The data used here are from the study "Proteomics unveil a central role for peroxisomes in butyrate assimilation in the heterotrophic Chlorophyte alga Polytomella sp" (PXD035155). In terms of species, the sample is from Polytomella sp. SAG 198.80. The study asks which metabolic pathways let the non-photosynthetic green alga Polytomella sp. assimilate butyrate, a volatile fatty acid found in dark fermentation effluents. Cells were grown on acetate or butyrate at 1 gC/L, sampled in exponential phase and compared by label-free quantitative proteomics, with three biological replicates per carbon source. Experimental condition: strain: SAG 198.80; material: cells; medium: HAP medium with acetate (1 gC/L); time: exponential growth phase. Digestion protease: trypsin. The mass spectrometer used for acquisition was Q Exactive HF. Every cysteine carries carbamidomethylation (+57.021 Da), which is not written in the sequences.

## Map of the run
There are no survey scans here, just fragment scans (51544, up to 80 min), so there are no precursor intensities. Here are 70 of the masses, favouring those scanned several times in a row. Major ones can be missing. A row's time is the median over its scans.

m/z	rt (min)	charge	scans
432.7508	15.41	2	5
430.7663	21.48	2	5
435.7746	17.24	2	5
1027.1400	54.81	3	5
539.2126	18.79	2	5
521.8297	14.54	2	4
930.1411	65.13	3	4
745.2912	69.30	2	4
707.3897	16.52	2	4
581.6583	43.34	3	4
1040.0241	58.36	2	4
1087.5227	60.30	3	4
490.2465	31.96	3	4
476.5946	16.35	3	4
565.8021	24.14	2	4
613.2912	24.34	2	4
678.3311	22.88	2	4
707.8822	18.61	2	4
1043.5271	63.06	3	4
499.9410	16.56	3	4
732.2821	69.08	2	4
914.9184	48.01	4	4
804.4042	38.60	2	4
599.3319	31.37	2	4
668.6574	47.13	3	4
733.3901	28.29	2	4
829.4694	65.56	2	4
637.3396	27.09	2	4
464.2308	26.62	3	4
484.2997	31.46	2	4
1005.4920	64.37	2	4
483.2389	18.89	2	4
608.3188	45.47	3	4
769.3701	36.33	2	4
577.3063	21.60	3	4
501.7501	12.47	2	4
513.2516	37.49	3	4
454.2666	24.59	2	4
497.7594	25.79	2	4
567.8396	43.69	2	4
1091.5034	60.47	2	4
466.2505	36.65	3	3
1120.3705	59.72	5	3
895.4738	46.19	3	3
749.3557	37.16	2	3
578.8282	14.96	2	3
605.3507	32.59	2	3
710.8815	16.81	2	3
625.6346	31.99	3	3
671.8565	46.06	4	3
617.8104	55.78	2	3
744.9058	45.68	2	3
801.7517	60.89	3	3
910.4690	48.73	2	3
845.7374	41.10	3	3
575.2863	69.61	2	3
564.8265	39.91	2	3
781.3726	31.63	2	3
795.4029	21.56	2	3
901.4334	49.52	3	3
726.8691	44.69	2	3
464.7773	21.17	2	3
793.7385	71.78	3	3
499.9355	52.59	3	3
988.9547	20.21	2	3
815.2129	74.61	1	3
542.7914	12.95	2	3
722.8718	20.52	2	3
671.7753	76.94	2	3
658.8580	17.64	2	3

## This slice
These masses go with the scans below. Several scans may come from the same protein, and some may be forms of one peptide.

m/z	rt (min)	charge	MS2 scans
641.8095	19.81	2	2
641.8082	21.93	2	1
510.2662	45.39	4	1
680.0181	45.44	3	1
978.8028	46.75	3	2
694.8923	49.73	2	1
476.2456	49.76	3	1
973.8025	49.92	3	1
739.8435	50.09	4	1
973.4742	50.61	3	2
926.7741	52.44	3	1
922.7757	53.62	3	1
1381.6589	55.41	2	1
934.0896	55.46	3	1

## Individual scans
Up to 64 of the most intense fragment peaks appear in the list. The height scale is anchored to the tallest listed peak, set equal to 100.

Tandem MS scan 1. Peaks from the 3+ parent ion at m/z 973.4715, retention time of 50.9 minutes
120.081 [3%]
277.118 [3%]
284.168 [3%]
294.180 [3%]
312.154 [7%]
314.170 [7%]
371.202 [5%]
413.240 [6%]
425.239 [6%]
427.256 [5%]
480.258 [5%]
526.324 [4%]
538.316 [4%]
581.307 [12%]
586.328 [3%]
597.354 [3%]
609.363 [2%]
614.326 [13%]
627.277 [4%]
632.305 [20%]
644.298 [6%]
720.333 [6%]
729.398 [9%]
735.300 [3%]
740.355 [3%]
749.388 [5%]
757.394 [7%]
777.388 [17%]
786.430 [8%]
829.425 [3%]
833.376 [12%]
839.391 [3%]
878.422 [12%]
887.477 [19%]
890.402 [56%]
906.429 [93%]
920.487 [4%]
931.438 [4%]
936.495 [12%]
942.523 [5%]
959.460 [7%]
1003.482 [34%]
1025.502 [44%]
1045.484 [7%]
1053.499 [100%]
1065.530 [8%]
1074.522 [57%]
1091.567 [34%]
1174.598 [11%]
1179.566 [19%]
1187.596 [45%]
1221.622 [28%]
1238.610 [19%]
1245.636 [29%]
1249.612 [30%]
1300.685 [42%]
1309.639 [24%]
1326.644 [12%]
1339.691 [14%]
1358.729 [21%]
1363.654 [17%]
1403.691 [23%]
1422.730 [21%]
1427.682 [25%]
Call: RVDGSVYEFPVNQTFNENQITWFK
Certainty: 99%
From: Aconitate hydratase (PPAR00522_LOCUS18565, A0A7S0YT76, Polytomella parva)
Peaks accounted for: b(2)-NH3 2+ (120.081), y(2) (294.180), b(3) (371.202), y(3) (480.258), y(4) (581.307), a(6) (586.328), b(6) (614.326), a(7) (749.388), b(7) (777.388), b(8) (906.429), y(7) (936.495), a(9) (1025.502), b(9) (1053.499), y(8) (1065.530), y(9) (1179.566), a(11) (1221.622), b(11) (1249.612), y(10)-NH3 (1309.639), y(10) (1326.644), b(12) (1363.654), y(11) (1427.682)

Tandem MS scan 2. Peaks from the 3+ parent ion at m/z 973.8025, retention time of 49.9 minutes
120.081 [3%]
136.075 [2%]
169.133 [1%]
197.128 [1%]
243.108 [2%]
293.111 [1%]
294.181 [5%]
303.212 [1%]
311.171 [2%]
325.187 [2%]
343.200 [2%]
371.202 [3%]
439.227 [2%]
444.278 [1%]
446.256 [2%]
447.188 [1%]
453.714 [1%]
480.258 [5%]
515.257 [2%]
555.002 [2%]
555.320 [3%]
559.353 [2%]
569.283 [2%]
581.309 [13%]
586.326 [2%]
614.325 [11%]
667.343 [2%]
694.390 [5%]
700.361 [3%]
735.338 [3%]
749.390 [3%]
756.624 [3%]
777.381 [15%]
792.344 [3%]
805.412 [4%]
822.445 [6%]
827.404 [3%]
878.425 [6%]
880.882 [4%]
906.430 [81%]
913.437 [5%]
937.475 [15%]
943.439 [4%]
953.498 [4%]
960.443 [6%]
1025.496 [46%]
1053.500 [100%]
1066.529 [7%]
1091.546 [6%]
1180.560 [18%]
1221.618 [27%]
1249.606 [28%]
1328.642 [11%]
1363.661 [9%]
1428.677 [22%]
Compared with scan 1, this peptide measures about 0.99 Da heavier. Shared peaks include scan 1's b(7), b(8), b(9), b(11), b(12), y(2), y(3) and y(4). Shifted by that mass: that scan's y(7) to 937.475, y(8) to 1066.529, y(9) to 1180.560, y(11) to 1428.677.
Call: RVDGSVYEFPVNQTFNEN[Deamidated]QITWFK
Certainty: 98%
From: Aconitate hydratase (PPAR00522_LOCUS18565, A0A7S0YT76, Polytomella parva)
Peaks accounted for: b(2)-NH3 2+ (120.081), Imm-Y (136.075), int PV-CO (169.133), int PV (197.128), int NQ (243.108), int YE (293.111), y(2) (294.181), int PVN (311.171), int QIT-H2O (325.187), int QIT (343.200), b(3) (371.202), int PVNQ (439.227), b(8) 2+ (453.714), y(3) (480.258), b(5) (515.257), y(4) (581.309), a(6) (586.326), b(6) (614.325), y(5) (694.390), a(7) (749.390), b(7) (777.381), y(6)-NH3 (805.412), y(6) (822.445), b(8) (906.430), y(7) (937.475), a(9) (1025.496), b(9) (1053.500), y(8) (1066.529), y(9) (1180.560), a(11) (1221.618), b(11) (1249.606), b(12) (1363.661), y(11) (1428.677)

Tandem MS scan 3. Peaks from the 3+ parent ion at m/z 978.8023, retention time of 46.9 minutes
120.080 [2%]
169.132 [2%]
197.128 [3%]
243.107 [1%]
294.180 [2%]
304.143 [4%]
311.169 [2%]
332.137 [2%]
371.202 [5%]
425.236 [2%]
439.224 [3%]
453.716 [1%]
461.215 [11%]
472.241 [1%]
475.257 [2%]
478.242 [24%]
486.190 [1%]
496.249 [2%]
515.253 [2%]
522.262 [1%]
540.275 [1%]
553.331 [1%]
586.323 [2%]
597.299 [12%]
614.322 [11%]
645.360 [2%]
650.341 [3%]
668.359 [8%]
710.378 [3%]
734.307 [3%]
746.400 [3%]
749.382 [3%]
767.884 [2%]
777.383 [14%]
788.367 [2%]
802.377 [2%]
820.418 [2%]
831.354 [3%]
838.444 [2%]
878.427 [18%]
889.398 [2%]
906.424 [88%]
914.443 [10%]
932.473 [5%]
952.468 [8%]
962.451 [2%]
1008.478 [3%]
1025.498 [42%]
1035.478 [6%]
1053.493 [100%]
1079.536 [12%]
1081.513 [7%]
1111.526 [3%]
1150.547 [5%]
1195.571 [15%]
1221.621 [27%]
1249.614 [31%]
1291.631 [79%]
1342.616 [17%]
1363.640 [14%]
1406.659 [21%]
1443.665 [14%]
Compared with scan 1, this peptide measures about 15.99 Da heavier. Recurring here: that scan's b(3), b(6), b(7), b(8), b(9), b(11), b(12) and y(2). Shifted by that mass: scan 1's y(3) to 496.249, y(4) to 597.299, y(7) to 952.468, y(8) to 1081.513, y(9) to 1195.571.
Call: RVDGSVYEFPVNQTFNENQITW[Oxidation]FK
Certainty: 90%
From: Aconitate hydratase (PPAR00522_LOCUS18565, A0A7S0YT76, Polytomella parva)
Peaks accounted for: b(2)-NH3 2+ (120.080), int PV-CO (169.132), int PV (197.128), int NQ (243.107), y(2) (294.180), int PVN (311.169), b(3) (371.202), int PVNQ (439.224), b(8) 2+ (453.716), y(3)-H2O (478.242), int NENQ (486.190), y(3) (496.249), b(5) (515.253), int PVNQT (540.275), a(6) (586.323), y(4) (597.299), b(6) (614.322), y(5) (710.378), b(7) (777.383), b(14)-NH3 2+ (788.367), y(6)-H2O (820.418), y(6) (838.444), a(8) (878.427), b(8)-NH3 (889.398), b(8) (906.424), y(7) (952.468), a(9) (1025.498), b(9)-H2O (1035.478), b(9) (1053.493), y(8) (1081.513), b(10) (1150.547), y(9) (1195.571), a(11) (1221.621), b(11) (1249.614), y(10) (1342.616), b(12) (1363.640), y(11) (1443.665)

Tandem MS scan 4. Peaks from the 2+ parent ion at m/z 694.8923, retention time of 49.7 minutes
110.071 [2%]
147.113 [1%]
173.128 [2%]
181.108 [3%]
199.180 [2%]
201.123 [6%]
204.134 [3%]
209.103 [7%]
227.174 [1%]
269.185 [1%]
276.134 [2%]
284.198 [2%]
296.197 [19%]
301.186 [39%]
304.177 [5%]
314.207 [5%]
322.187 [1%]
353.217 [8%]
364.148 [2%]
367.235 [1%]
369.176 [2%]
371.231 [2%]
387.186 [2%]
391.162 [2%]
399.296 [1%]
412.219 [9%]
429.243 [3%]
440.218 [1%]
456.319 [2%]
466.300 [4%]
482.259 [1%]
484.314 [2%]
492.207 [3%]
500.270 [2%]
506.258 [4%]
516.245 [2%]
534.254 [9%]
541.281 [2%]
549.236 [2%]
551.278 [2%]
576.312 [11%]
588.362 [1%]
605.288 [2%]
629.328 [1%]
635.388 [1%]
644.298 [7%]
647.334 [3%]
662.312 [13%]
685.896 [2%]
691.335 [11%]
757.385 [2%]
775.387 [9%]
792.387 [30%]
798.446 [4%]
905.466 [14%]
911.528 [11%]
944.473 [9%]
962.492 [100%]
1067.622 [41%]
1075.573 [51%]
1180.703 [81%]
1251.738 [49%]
Call: LSILGLTDFQPGK
Certainty: 99%
From: Aconitate hydratase (PPAR00522_LOCUS18565, A0A7S0YT76, Polytomella parva)
Peaks accounted for: y(1) (147.113), a(2) (173.128), int IL-CO (199.180), b(2) (201.123), y(2) (204.134), int IL (227.174), int FQ (276.134), int ILG (284.198), b(3)-H2O (296.197), y(3) (301.186), b(3) (314.207), int TDF (364.148), int SILG (371.231), int GLTD (387.186), int DFQ (391.162), y(4)-NH3 (412.219), y(4) (429.243), a(5) (456.319), b(5)-H2O (466.300), b(5) (484.314), int TDFQ (492.207), y(5) (576.312), y(6) (691.335), y(7) (792.387), y(8) (905.466), y(9)-H2O (944.473), y(9) (962.492), y(10) (1075.573)

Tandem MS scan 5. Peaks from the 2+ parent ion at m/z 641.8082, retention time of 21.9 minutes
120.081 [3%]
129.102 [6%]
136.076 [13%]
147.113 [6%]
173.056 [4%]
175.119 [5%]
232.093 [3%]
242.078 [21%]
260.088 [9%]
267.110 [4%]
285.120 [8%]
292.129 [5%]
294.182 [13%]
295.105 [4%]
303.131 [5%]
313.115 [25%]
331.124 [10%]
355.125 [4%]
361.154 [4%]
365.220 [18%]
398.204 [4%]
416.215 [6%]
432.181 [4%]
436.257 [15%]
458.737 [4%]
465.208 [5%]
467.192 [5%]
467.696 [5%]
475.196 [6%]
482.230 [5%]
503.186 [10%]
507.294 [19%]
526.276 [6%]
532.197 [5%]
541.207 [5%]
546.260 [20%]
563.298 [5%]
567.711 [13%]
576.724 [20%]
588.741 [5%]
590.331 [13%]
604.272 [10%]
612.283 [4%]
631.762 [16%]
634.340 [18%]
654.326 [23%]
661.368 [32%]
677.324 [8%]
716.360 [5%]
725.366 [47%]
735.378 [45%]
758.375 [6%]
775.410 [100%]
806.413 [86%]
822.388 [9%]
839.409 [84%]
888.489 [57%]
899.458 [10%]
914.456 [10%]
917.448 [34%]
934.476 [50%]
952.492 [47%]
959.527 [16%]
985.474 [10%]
Call: N[Deamidated]GSALNAM[Oxidation]AAAFK
Certainty: 99%
From: Aconitate hydratase (PPAR00522_LOCUS18565, A0A7S0YT76, Polytomella parva)
Peaks accounted for: Imm-F (120.081), y(1)-H2O (129.102), y(1) (147.113), b(2) (173.056), a(3) (232.093), b(3)-H2O (242.078), b(3) (260.088), y(2) (294.182), a(4) (303.131), b(4)-H2O (313.115), b(4) (331.124), int AM[Oxidation]AA (361.154), y(3) (365.220), y(4) (436.257), y(5) (507.294), y(6)-CH4SO (590.331), y(6) (654.326), y(7)-CH4SO (661.368), y(7) (725.366), y(8)-CH4SO (775.410), y(8)-NH3 (822.388), y(8) (839.409), y(9)-CH4SO (888.489), y(9) (952.492), y(10)-CH4SO (959.527)

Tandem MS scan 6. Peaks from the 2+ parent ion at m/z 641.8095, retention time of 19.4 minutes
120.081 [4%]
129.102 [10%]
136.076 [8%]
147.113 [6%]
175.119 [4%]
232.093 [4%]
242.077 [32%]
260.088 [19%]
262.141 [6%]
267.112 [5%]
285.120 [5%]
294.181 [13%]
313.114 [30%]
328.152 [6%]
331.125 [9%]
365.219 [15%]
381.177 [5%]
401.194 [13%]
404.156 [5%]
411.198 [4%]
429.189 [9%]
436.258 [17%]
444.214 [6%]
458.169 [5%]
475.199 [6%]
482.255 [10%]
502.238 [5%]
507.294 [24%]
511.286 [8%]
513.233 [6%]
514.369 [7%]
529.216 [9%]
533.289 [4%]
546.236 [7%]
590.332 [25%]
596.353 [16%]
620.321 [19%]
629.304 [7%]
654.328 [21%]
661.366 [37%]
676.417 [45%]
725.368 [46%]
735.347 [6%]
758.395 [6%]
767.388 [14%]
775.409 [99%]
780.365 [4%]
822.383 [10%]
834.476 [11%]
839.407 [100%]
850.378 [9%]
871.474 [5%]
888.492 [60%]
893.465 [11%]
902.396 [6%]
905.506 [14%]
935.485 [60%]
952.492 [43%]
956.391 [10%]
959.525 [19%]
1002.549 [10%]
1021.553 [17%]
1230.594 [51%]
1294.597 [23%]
The same precursor as scan 5, but 3 min earlier. Recurring here: that scan's y(2), y(3), y(4), y(5), y(6), y(7), y(8) and y(9).
Call: N[Deamidated]GSALNAM[Oxidation]AAAFK
Certainty: 99%
From: Aconitate hydratase (PPAR00522_LOCUS18565, A0A7S0YT76, Polytomella parva)
Peaks accounted for: Imm-F (120.081), y(1)-H2O (129.102), y(1) (147.113), a(3) (232.093), b(3)-H2O (242.077), b(3) (260.088), y(2) (294.181), b(4)-H2O (313.114), b(4) (331.125), y(3) (365.219), y(4) (436.258), b(5) (444.214), y(5) (507.294), y(6)-CH4SO (590.332), y(6) (654.328), y(7)-CH4SO (661.366), y(7) (725.368), y(8)-CH4SO (775.409), y(8)-NH3 (822.383), y(8) (839.407), y(9)-CH4SO (888.492), y(9) (952.492)

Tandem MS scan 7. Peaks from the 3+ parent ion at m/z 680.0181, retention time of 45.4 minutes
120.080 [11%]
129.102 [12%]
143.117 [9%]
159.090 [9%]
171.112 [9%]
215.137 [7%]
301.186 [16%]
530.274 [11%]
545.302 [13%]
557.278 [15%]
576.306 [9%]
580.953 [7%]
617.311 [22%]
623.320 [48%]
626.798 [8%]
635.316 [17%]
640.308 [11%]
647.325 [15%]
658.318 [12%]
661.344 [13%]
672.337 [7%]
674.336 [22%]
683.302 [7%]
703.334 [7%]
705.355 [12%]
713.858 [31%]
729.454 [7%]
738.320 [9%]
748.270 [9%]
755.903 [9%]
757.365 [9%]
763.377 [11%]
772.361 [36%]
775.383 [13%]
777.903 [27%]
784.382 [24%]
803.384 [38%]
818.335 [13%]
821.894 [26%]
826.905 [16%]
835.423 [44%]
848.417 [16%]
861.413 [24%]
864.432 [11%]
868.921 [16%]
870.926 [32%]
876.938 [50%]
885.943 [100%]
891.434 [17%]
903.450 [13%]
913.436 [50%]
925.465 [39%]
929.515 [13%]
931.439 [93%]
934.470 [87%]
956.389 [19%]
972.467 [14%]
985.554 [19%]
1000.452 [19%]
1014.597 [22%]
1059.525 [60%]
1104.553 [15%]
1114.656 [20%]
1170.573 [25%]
Call: VAPTDKLSILGLTDFQPGK and a potassium ion in place of a proton (+37.956 Da), position not fixed by the fragments
Certainty: 90%
From: Aconitate hydratase (PPAR00522_LOCUS18565, A0A7S0YT76, Polytomella parva)
Peaks accounted for: Imm-F (120.080), y(1)-H2O (129.102), a(2) (143.117), b(2) (171.112), y(3) (301.186), y(10) 2+ (557.278), y(5) (576.306), y(17) 3+ (623.320), precursor-NH3 3+ (674.336), y(13)-NH3 2+ (705.355), y(13) 2+ (713.858), y(14) 2+ (777.903), y(15)-NH3 2+ (826.905), y(15) 2+ (835.423), y(16)-H2O 2+ (876.938), y(16) 2+ (885.943), y(17)-H2O 2+ (925.465), y(17) 2+ (934.470), y(9) (1000.452)

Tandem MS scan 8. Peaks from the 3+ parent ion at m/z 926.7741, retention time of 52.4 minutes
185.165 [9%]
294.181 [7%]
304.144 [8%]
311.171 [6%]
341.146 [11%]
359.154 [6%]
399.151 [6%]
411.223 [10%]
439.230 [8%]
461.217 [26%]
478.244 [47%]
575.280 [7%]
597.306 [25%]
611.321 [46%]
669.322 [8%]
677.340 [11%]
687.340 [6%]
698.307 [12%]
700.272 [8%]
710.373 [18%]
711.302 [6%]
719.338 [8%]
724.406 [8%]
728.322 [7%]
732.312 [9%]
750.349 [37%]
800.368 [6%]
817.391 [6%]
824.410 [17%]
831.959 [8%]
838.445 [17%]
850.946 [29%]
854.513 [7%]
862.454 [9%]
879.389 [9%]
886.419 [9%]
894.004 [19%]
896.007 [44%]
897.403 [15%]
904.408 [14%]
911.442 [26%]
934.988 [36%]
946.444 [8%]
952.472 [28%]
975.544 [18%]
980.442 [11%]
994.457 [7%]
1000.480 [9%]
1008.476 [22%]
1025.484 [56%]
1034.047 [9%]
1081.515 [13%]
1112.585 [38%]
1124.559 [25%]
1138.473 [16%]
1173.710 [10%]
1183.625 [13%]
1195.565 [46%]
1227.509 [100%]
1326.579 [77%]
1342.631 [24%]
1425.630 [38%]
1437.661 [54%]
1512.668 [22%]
Call: VDGSVYEFPVNQTFNENQITW[Oxidation]FK
Certainty: 40%
From: Aconitate hydratase (PPAR00522_LOCUS18565, A0A7S0YT76, Polytomella parva), if the peptide is right
Peaks accounted for: y(2) (294.181), b(4)-H2O (341.146), b(4) (359.154), y(3)-H2O (478.244), y(4) (597.306), b(7)-H2O (732.312), y(6) (838.445), b(8)-H2O (879.389), b(8) (897.403), y(7) (952.472), b(9) (994.457), y(8) (1081.515), y(9) (1195.565), y(10) (1342.631)

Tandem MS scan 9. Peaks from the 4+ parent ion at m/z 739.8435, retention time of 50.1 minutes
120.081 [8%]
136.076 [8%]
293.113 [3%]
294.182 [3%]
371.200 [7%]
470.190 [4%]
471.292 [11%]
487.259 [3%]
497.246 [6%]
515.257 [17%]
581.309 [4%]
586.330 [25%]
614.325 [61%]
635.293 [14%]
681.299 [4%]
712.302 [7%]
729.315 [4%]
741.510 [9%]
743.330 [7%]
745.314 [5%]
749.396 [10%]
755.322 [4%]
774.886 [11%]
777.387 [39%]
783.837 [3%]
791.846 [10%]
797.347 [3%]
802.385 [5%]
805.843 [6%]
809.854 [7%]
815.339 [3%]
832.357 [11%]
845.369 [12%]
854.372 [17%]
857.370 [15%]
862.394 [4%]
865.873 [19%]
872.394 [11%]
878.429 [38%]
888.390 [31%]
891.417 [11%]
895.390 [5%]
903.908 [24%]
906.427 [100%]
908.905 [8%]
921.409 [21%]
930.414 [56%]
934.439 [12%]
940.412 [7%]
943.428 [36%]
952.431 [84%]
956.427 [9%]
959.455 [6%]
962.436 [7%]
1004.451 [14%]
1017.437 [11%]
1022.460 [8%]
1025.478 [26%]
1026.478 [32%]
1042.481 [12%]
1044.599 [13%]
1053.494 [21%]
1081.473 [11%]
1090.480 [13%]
Call: RVDGSVYEFPVNQTFNENQITWFK with a potassium ion in place of a proton (+37.956 Da) (unlocalised)
Certainty: 40%
From: Aconitate hydratase (PPAR00522_LOCUS18565, A0A7S0YT76, Polytomella parva), if the peptide is right
Peaks accounted for: b(2)-NH3 2+ (120.081), Imm-Y (136.076), int YE (293.113), y(2) (294.182), b(3) (371.200), a(5) (487.259), b(5)-H2O (497.246), b(5) (515.257), y(4) (581.309), a(6) (586.330), b(6) (614.325), b(7) (777.387), y(12) 2+ (797.347), y(13)-H2O 2+ (845.369), y(13) 2+ (854.372), a(8) (878.429), y(14)-NH3 2+ (895.390), y(14) 2+ (903.908), b(8) (906.427), y(15)-H2O 2+ (943.428), y(15) 2+ (952.431), y(16)-NH3 2+ (1017.437), b(9) (1053.494), y(17)-H2O 2+ (1081.473), y(17) 2+ (1090.480)

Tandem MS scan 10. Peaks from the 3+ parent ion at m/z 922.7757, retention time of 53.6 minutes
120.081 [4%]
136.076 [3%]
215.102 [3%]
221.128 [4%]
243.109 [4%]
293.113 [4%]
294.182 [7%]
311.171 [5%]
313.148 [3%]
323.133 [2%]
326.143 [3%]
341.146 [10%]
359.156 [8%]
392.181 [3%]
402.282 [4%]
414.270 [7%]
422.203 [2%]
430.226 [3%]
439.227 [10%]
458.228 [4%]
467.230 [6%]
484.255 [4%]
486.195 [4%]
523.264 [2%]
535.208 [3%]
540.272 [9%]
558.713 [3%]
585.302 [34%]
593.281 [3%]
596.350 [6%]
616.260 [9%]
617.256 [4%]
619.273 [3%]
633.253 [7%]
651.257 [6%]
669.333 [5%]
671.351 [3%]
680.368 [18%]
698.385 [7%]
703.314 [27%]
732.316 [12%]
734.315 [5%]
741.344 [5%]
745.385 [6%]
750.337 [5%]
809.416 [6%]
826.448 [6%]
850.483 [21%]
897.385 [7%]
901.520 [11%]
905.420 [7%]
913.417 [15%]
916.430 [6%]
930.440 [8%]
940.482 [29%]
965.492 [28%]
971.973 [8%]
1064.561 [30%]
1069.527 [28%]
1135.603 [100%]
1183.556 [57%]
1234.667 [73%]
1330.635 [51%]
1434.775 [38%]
Call: VDGSVYEFPVNQTFNENQITW[Trp->Kynurenin]FK
Certainty: 90%
From: Aconitate hydratase (PPAR00522_LOCUS18565, A0A7S0YT76, Polytomella parva)
Peaks accounted for: Imm-F (120.081), Imm-Y (136.076), b(2) (215.102), y(2) (294.182), int PVN (311.171), b(4)-H2O (341.146), b(4) (359.156), int VYE (392.181), a(5) (430.226), int PVNQ (439.227), b(5) (458.228), y(3)-NH3 (467.230), y(3) (484.255), int NENQ (486.195), y(4) (585.302), y(5)-H2O (680.368), y(5) (698.385), b(7)-H2O (732.316), b(7) (750.337), y(6)-NH3 (809.416), y(6) (826.448), b(8) (897.385), y(7) (940.482), y(8) (1069.527), y(9) (1183.556), y(10) (1330.635)

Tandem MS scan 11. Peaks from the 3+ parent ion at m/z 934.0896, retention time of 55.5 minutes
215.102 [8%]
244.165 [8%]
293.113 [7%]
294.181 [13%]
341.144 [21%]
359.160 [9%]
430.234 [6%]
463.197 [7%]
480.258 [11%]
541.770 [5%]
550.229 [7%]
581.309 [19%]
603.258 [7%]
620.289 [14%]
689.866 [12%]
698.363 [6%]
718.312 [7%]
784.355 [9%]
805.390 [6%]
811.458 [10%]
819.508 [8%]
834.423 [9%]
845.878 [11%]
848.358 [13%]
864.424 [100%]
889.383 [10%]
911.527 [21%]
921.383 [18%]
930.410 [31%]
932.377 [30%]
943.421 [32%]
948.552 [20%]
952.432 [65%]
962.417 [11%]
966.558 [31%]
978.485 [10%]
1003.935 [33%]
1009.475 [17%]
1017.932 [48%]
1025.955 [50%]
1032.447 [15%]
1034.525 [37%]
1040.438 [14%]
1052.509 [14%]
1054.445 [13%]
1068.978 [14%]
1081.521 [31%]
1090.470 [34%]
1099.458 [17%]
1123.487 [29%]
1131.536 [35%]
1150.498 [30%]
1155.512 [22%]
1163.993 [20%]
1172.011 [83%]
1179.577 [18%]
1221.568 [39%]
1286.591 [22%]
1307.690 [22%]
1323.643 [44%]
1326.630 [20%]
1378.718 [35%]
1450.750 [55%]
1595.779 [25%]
Call: not identified

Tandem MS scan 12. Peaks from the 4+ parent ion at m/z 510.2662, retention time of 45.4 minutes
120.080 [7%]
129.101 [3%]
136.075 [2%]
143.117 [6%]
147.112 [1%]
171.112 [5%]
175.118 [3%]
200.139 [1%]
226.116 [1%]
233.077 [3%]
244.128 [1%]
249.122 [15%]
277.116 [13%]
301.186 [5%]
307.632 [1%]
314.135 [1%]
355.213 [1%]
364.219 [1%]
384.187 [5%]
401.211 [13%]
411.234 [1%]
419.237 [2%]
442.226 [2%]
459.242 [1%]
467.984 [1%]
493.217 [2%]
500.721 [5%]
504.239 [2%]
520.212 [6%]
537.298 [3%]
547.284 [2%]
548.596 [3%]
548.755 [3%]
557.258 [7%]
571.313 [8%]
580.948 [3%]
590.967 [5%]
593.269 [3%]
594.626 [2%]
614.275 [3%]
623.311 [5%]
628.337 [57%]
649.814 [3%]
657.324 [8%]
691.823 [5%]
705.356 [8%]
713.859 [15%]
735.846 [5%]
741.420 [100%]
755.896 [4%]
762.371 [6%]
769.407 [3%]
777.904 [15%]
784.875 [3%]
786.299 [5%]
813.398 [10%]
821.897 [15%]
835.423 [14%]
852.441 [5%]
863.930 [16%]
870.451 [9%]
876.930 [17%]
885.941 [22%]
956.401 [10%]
Same neutral mass as scan 7, at another charge and at about the same time. A modification may sit on another residue here, which would move the fragments between the two sites. Shared peaks include that scan's b(2), y(3), y(13) 2+, y(14) 2+, y(15) 2+, y(16) 2+ and y(17) 3+.
Call: VAPTDKLSILGLTDFQPGK with a calcium ion in place of two protons (+37.947 Da) (unlocalised)
Certainty: 90%
From: Aconitate hydratase (PPAR00522_LOCUS18565, A0A7S0YT76, Polytomella parva)
Peaks accounted for: Imm-F (120.080), y(1)-H2O (129.101), a(2) (143.117), y(1) (147.112), b(2) (171.112), y(3) (301.186), int PTD (314.135), y(4)-H2O (411.234), int PTDK (442.226), y(9) 2+ (500.721), y(10)-NH3 2+ (548.755), y(10) 2+ (557.258), y(16) 3+ (590.967), y(17) 3+ (623.311), y(12) 2+ (657.324), y(13)-NH3 2+ (705.356), y(13) 2+ (713.859), y(14)-NH3 2+ (769.407), y(14) 2+ (777.904), y(15) 2+ (835.423), y(16)-H2O 2+ (876.930), y(16) 2+ (885.941)

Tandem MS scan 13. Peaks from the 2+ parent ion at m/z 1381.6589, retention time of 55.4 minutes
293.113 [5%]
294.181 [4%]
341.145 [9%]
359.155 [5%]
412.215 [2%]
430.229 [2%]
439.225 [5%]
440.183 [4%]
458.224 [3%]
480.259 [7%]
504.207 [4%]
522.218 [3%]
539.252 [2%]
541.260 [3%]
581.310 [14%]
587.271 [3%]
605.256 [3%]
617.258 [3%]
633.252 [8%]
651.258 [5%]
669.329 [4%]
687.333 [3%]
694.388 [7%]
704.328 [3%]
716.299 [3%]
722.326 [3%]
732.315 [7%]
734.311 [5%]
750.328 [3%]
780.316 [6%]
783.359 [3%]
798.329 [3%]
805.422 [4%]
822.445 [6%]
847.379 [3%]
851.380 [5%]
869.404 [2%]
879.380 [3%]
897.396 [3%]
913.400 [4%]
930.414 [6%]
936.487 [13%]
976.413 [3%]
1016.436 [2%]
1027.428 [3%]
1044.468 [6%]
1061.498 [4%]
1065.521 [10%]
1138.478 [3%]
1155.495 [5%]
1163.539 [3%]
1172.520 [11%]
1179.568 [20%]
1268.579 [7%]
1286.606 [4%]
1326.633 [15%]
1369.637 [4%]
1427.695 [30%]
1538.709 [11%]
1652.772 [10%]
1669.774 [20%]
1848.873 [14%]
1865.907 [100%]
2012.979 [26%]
Against scan 10, the neutral mass is about 4.00 Da lighter. The peaks in common include scan 10's b(4), b(5), b(7), b(8) and y(2). Shifted by that mass: that scan's y(3) to 480.259, y(4) to 581.310, y(5) to 694.388, y(6) to 822.445, y(7) to 936.487.
Call: VDGSVYEFPVNQTFNENQITWFK
Certainty: 99%
From: Aconitate hydratase (PPAR00522_LOCUS18565, A0A7S0YT76, Polytomella parva)
Peaks accounted for: int YE (293.113), y(2) (294.181), b(4)-H2O (341.145), b(4) (359.155), a(5) (430.229), int PVNQ (439.225), int YEF (440.183), b(5) (458.224), y(3) (480.259), int VYEF (539.252), y(4) (581.310), y(5) (694.388), b(7)-H2O (732.315), b(7) (750.328), y(6)-NH3 (805.422), y(6) (822.445), a(8) (869.404), b(8)-H2O (879.380), b(8) (897.396), y(7) (936.487), y(8) (1065.521), y(9) (1179.568), y(10) (1326.633), y(11) (1427.695), y(12)-NH3 (1538.709), y(13)-NH3 (1652.772), y(13) (1669.774), y(15)-NH3 (1848.873), y(15) (1865.907), y(16) (2012.979)

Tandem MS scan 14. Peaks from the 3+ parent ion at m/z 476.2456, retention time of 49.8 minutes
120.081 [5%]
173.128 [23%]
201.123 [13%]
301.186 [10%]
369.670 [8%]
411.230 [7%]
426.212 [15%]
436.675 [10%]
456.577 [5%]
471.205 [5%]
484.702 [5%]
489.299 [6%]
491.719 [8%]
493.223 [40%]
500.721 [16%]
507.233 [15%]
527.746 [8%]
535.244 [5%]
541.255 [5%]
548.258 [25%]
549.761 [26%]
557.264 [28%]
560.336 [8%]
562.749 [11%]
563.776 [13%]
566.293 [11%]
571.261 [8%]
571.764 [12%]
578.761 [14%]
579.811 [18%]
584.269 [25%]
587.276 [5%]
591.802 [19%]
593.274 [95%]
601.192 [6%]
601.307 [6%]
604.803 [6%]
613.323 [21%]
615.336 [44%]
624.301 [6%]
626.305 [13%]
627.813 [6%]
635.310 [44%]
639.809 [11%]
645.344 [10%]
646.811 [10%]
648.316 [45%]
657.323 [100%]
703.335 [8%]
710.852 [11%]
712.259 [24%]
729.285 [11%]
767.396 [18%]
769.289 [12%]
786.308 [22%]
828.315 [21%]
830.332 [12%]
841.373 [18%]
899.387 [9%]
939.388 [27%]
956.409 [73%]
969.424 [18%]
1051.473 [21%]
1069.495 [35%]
Relative to scan 4, the neutral mass is about 37.94 Da heavier. The peaks in common include scan 4's b(2) and y(3). Moved by the same mass: scan 4's y(6) to 729.285, y(7) to 830.332.
Call: LSILGLTDFQPGK, carrying a calcium ion in place of two protons (+37.947 Da) at an undetermined site
Certainty: 90%
From: Aconitate hydratase (PPAR00522_LOCUS18565, A0A7S0YT76, Polytomella parva)
Peaks accounted for: Imm-F (120.081), a(2) (173.128), b(2) (201.123), y(3) (301.186), y(9)-H2O 2+ (491.719), y(9) 2+ (500.721), y(10)-H2O 2+ (548.258), y(10) 2+ (557.264), y(11)-H2O 2+ (604.803), y(12)-H2O 2+ (648.316), y(12) 2+ (657.323), y(6)-NH3 (712.259), y(6) (729.285), y(7) (830.332)

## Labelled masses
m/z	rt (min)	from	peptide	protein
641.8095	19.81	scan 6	N[Deamidated]GSALNAM[Oxidation]AAAFK	Aconitate hydratase (A0A7S0YT76)
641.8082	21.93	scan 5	N[Deamidated]GSALNAM[Oxidation]AAAFK	Aconitate hydratase (A0A7S0YT76)
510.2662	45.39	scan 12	VAPTDKLSILGLTDFQPGK plus a calcium ion in place of two protons (+37.947 Da), site not determined	Aconitate hydratase (A0A7S0YT76)
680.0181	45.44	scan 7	VAPTDKLSILGLTDFQPGK plus a potassium ion in place of a proton (+37.956 Da), site not determined	Aconitate hydratase (A0A7S0YT76)
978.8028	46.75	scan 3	RVDGSVYEFPVNQTFNENQITW[Oxidation]FK	Aconitate hydratase (A0A7S0YT76)
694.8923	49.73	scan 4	LSILGLTDFQPGK	Aconitate hydratase (A0A7S0YT76)
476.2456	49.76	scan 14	LSILGLTDFQPGK with a calcium ion in place of two protons (+37.947 Da); the site is not settled	Aconitate hydratase (A0A7S0YT76)
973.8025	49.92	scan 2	RVDGSVYEFPVNQTFNEN[Deamidated]QITWFK	Aconitate hydratase (A0A7S0YT76)
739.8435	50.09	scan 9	RVDGSVYEFPVNQTFNENQITWFK with a potassium ion in place of a proton (+37.956 Da); the site is not settled (only a guess)	Aconitate hydratase (A0A7S0YT76), if the peptide is right
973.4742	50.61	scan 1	RVDGSVYEFPVNQTFNENQITWFK	Aconitate hydratase (A0A7S0YT76)
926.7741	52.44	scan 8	VDGSVYEFPVNQTFNENQITW[Oxidation]FK (only a guess)	Aconitate hydratase (A0A7S0YT76), if the peptide is right
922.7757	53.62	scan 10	VDGSVYEFPVNQTFNENQITW[Trp->Kynurenin]FK	Aconitate hydratase (A0A7S0YT76)
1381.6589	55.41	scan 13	VDGSVYEFPVNQTFNENQITWFK	Aconitate hydratase (A0A7S0YT76)
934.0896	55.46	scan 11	unknown	-

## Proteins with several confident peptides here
- Scans 1, 2, 3, 4, 5, 6, 7, 10, 12, 13 and 14: 5 peptides of Aconitate hydratase (PPAR00522_LOCUS18565, A0A7S0YT76, Polytomella parva). These scans cover residues 366-384 and 392-428 of its 433 residues. Scans 8 and 9 may belong here too.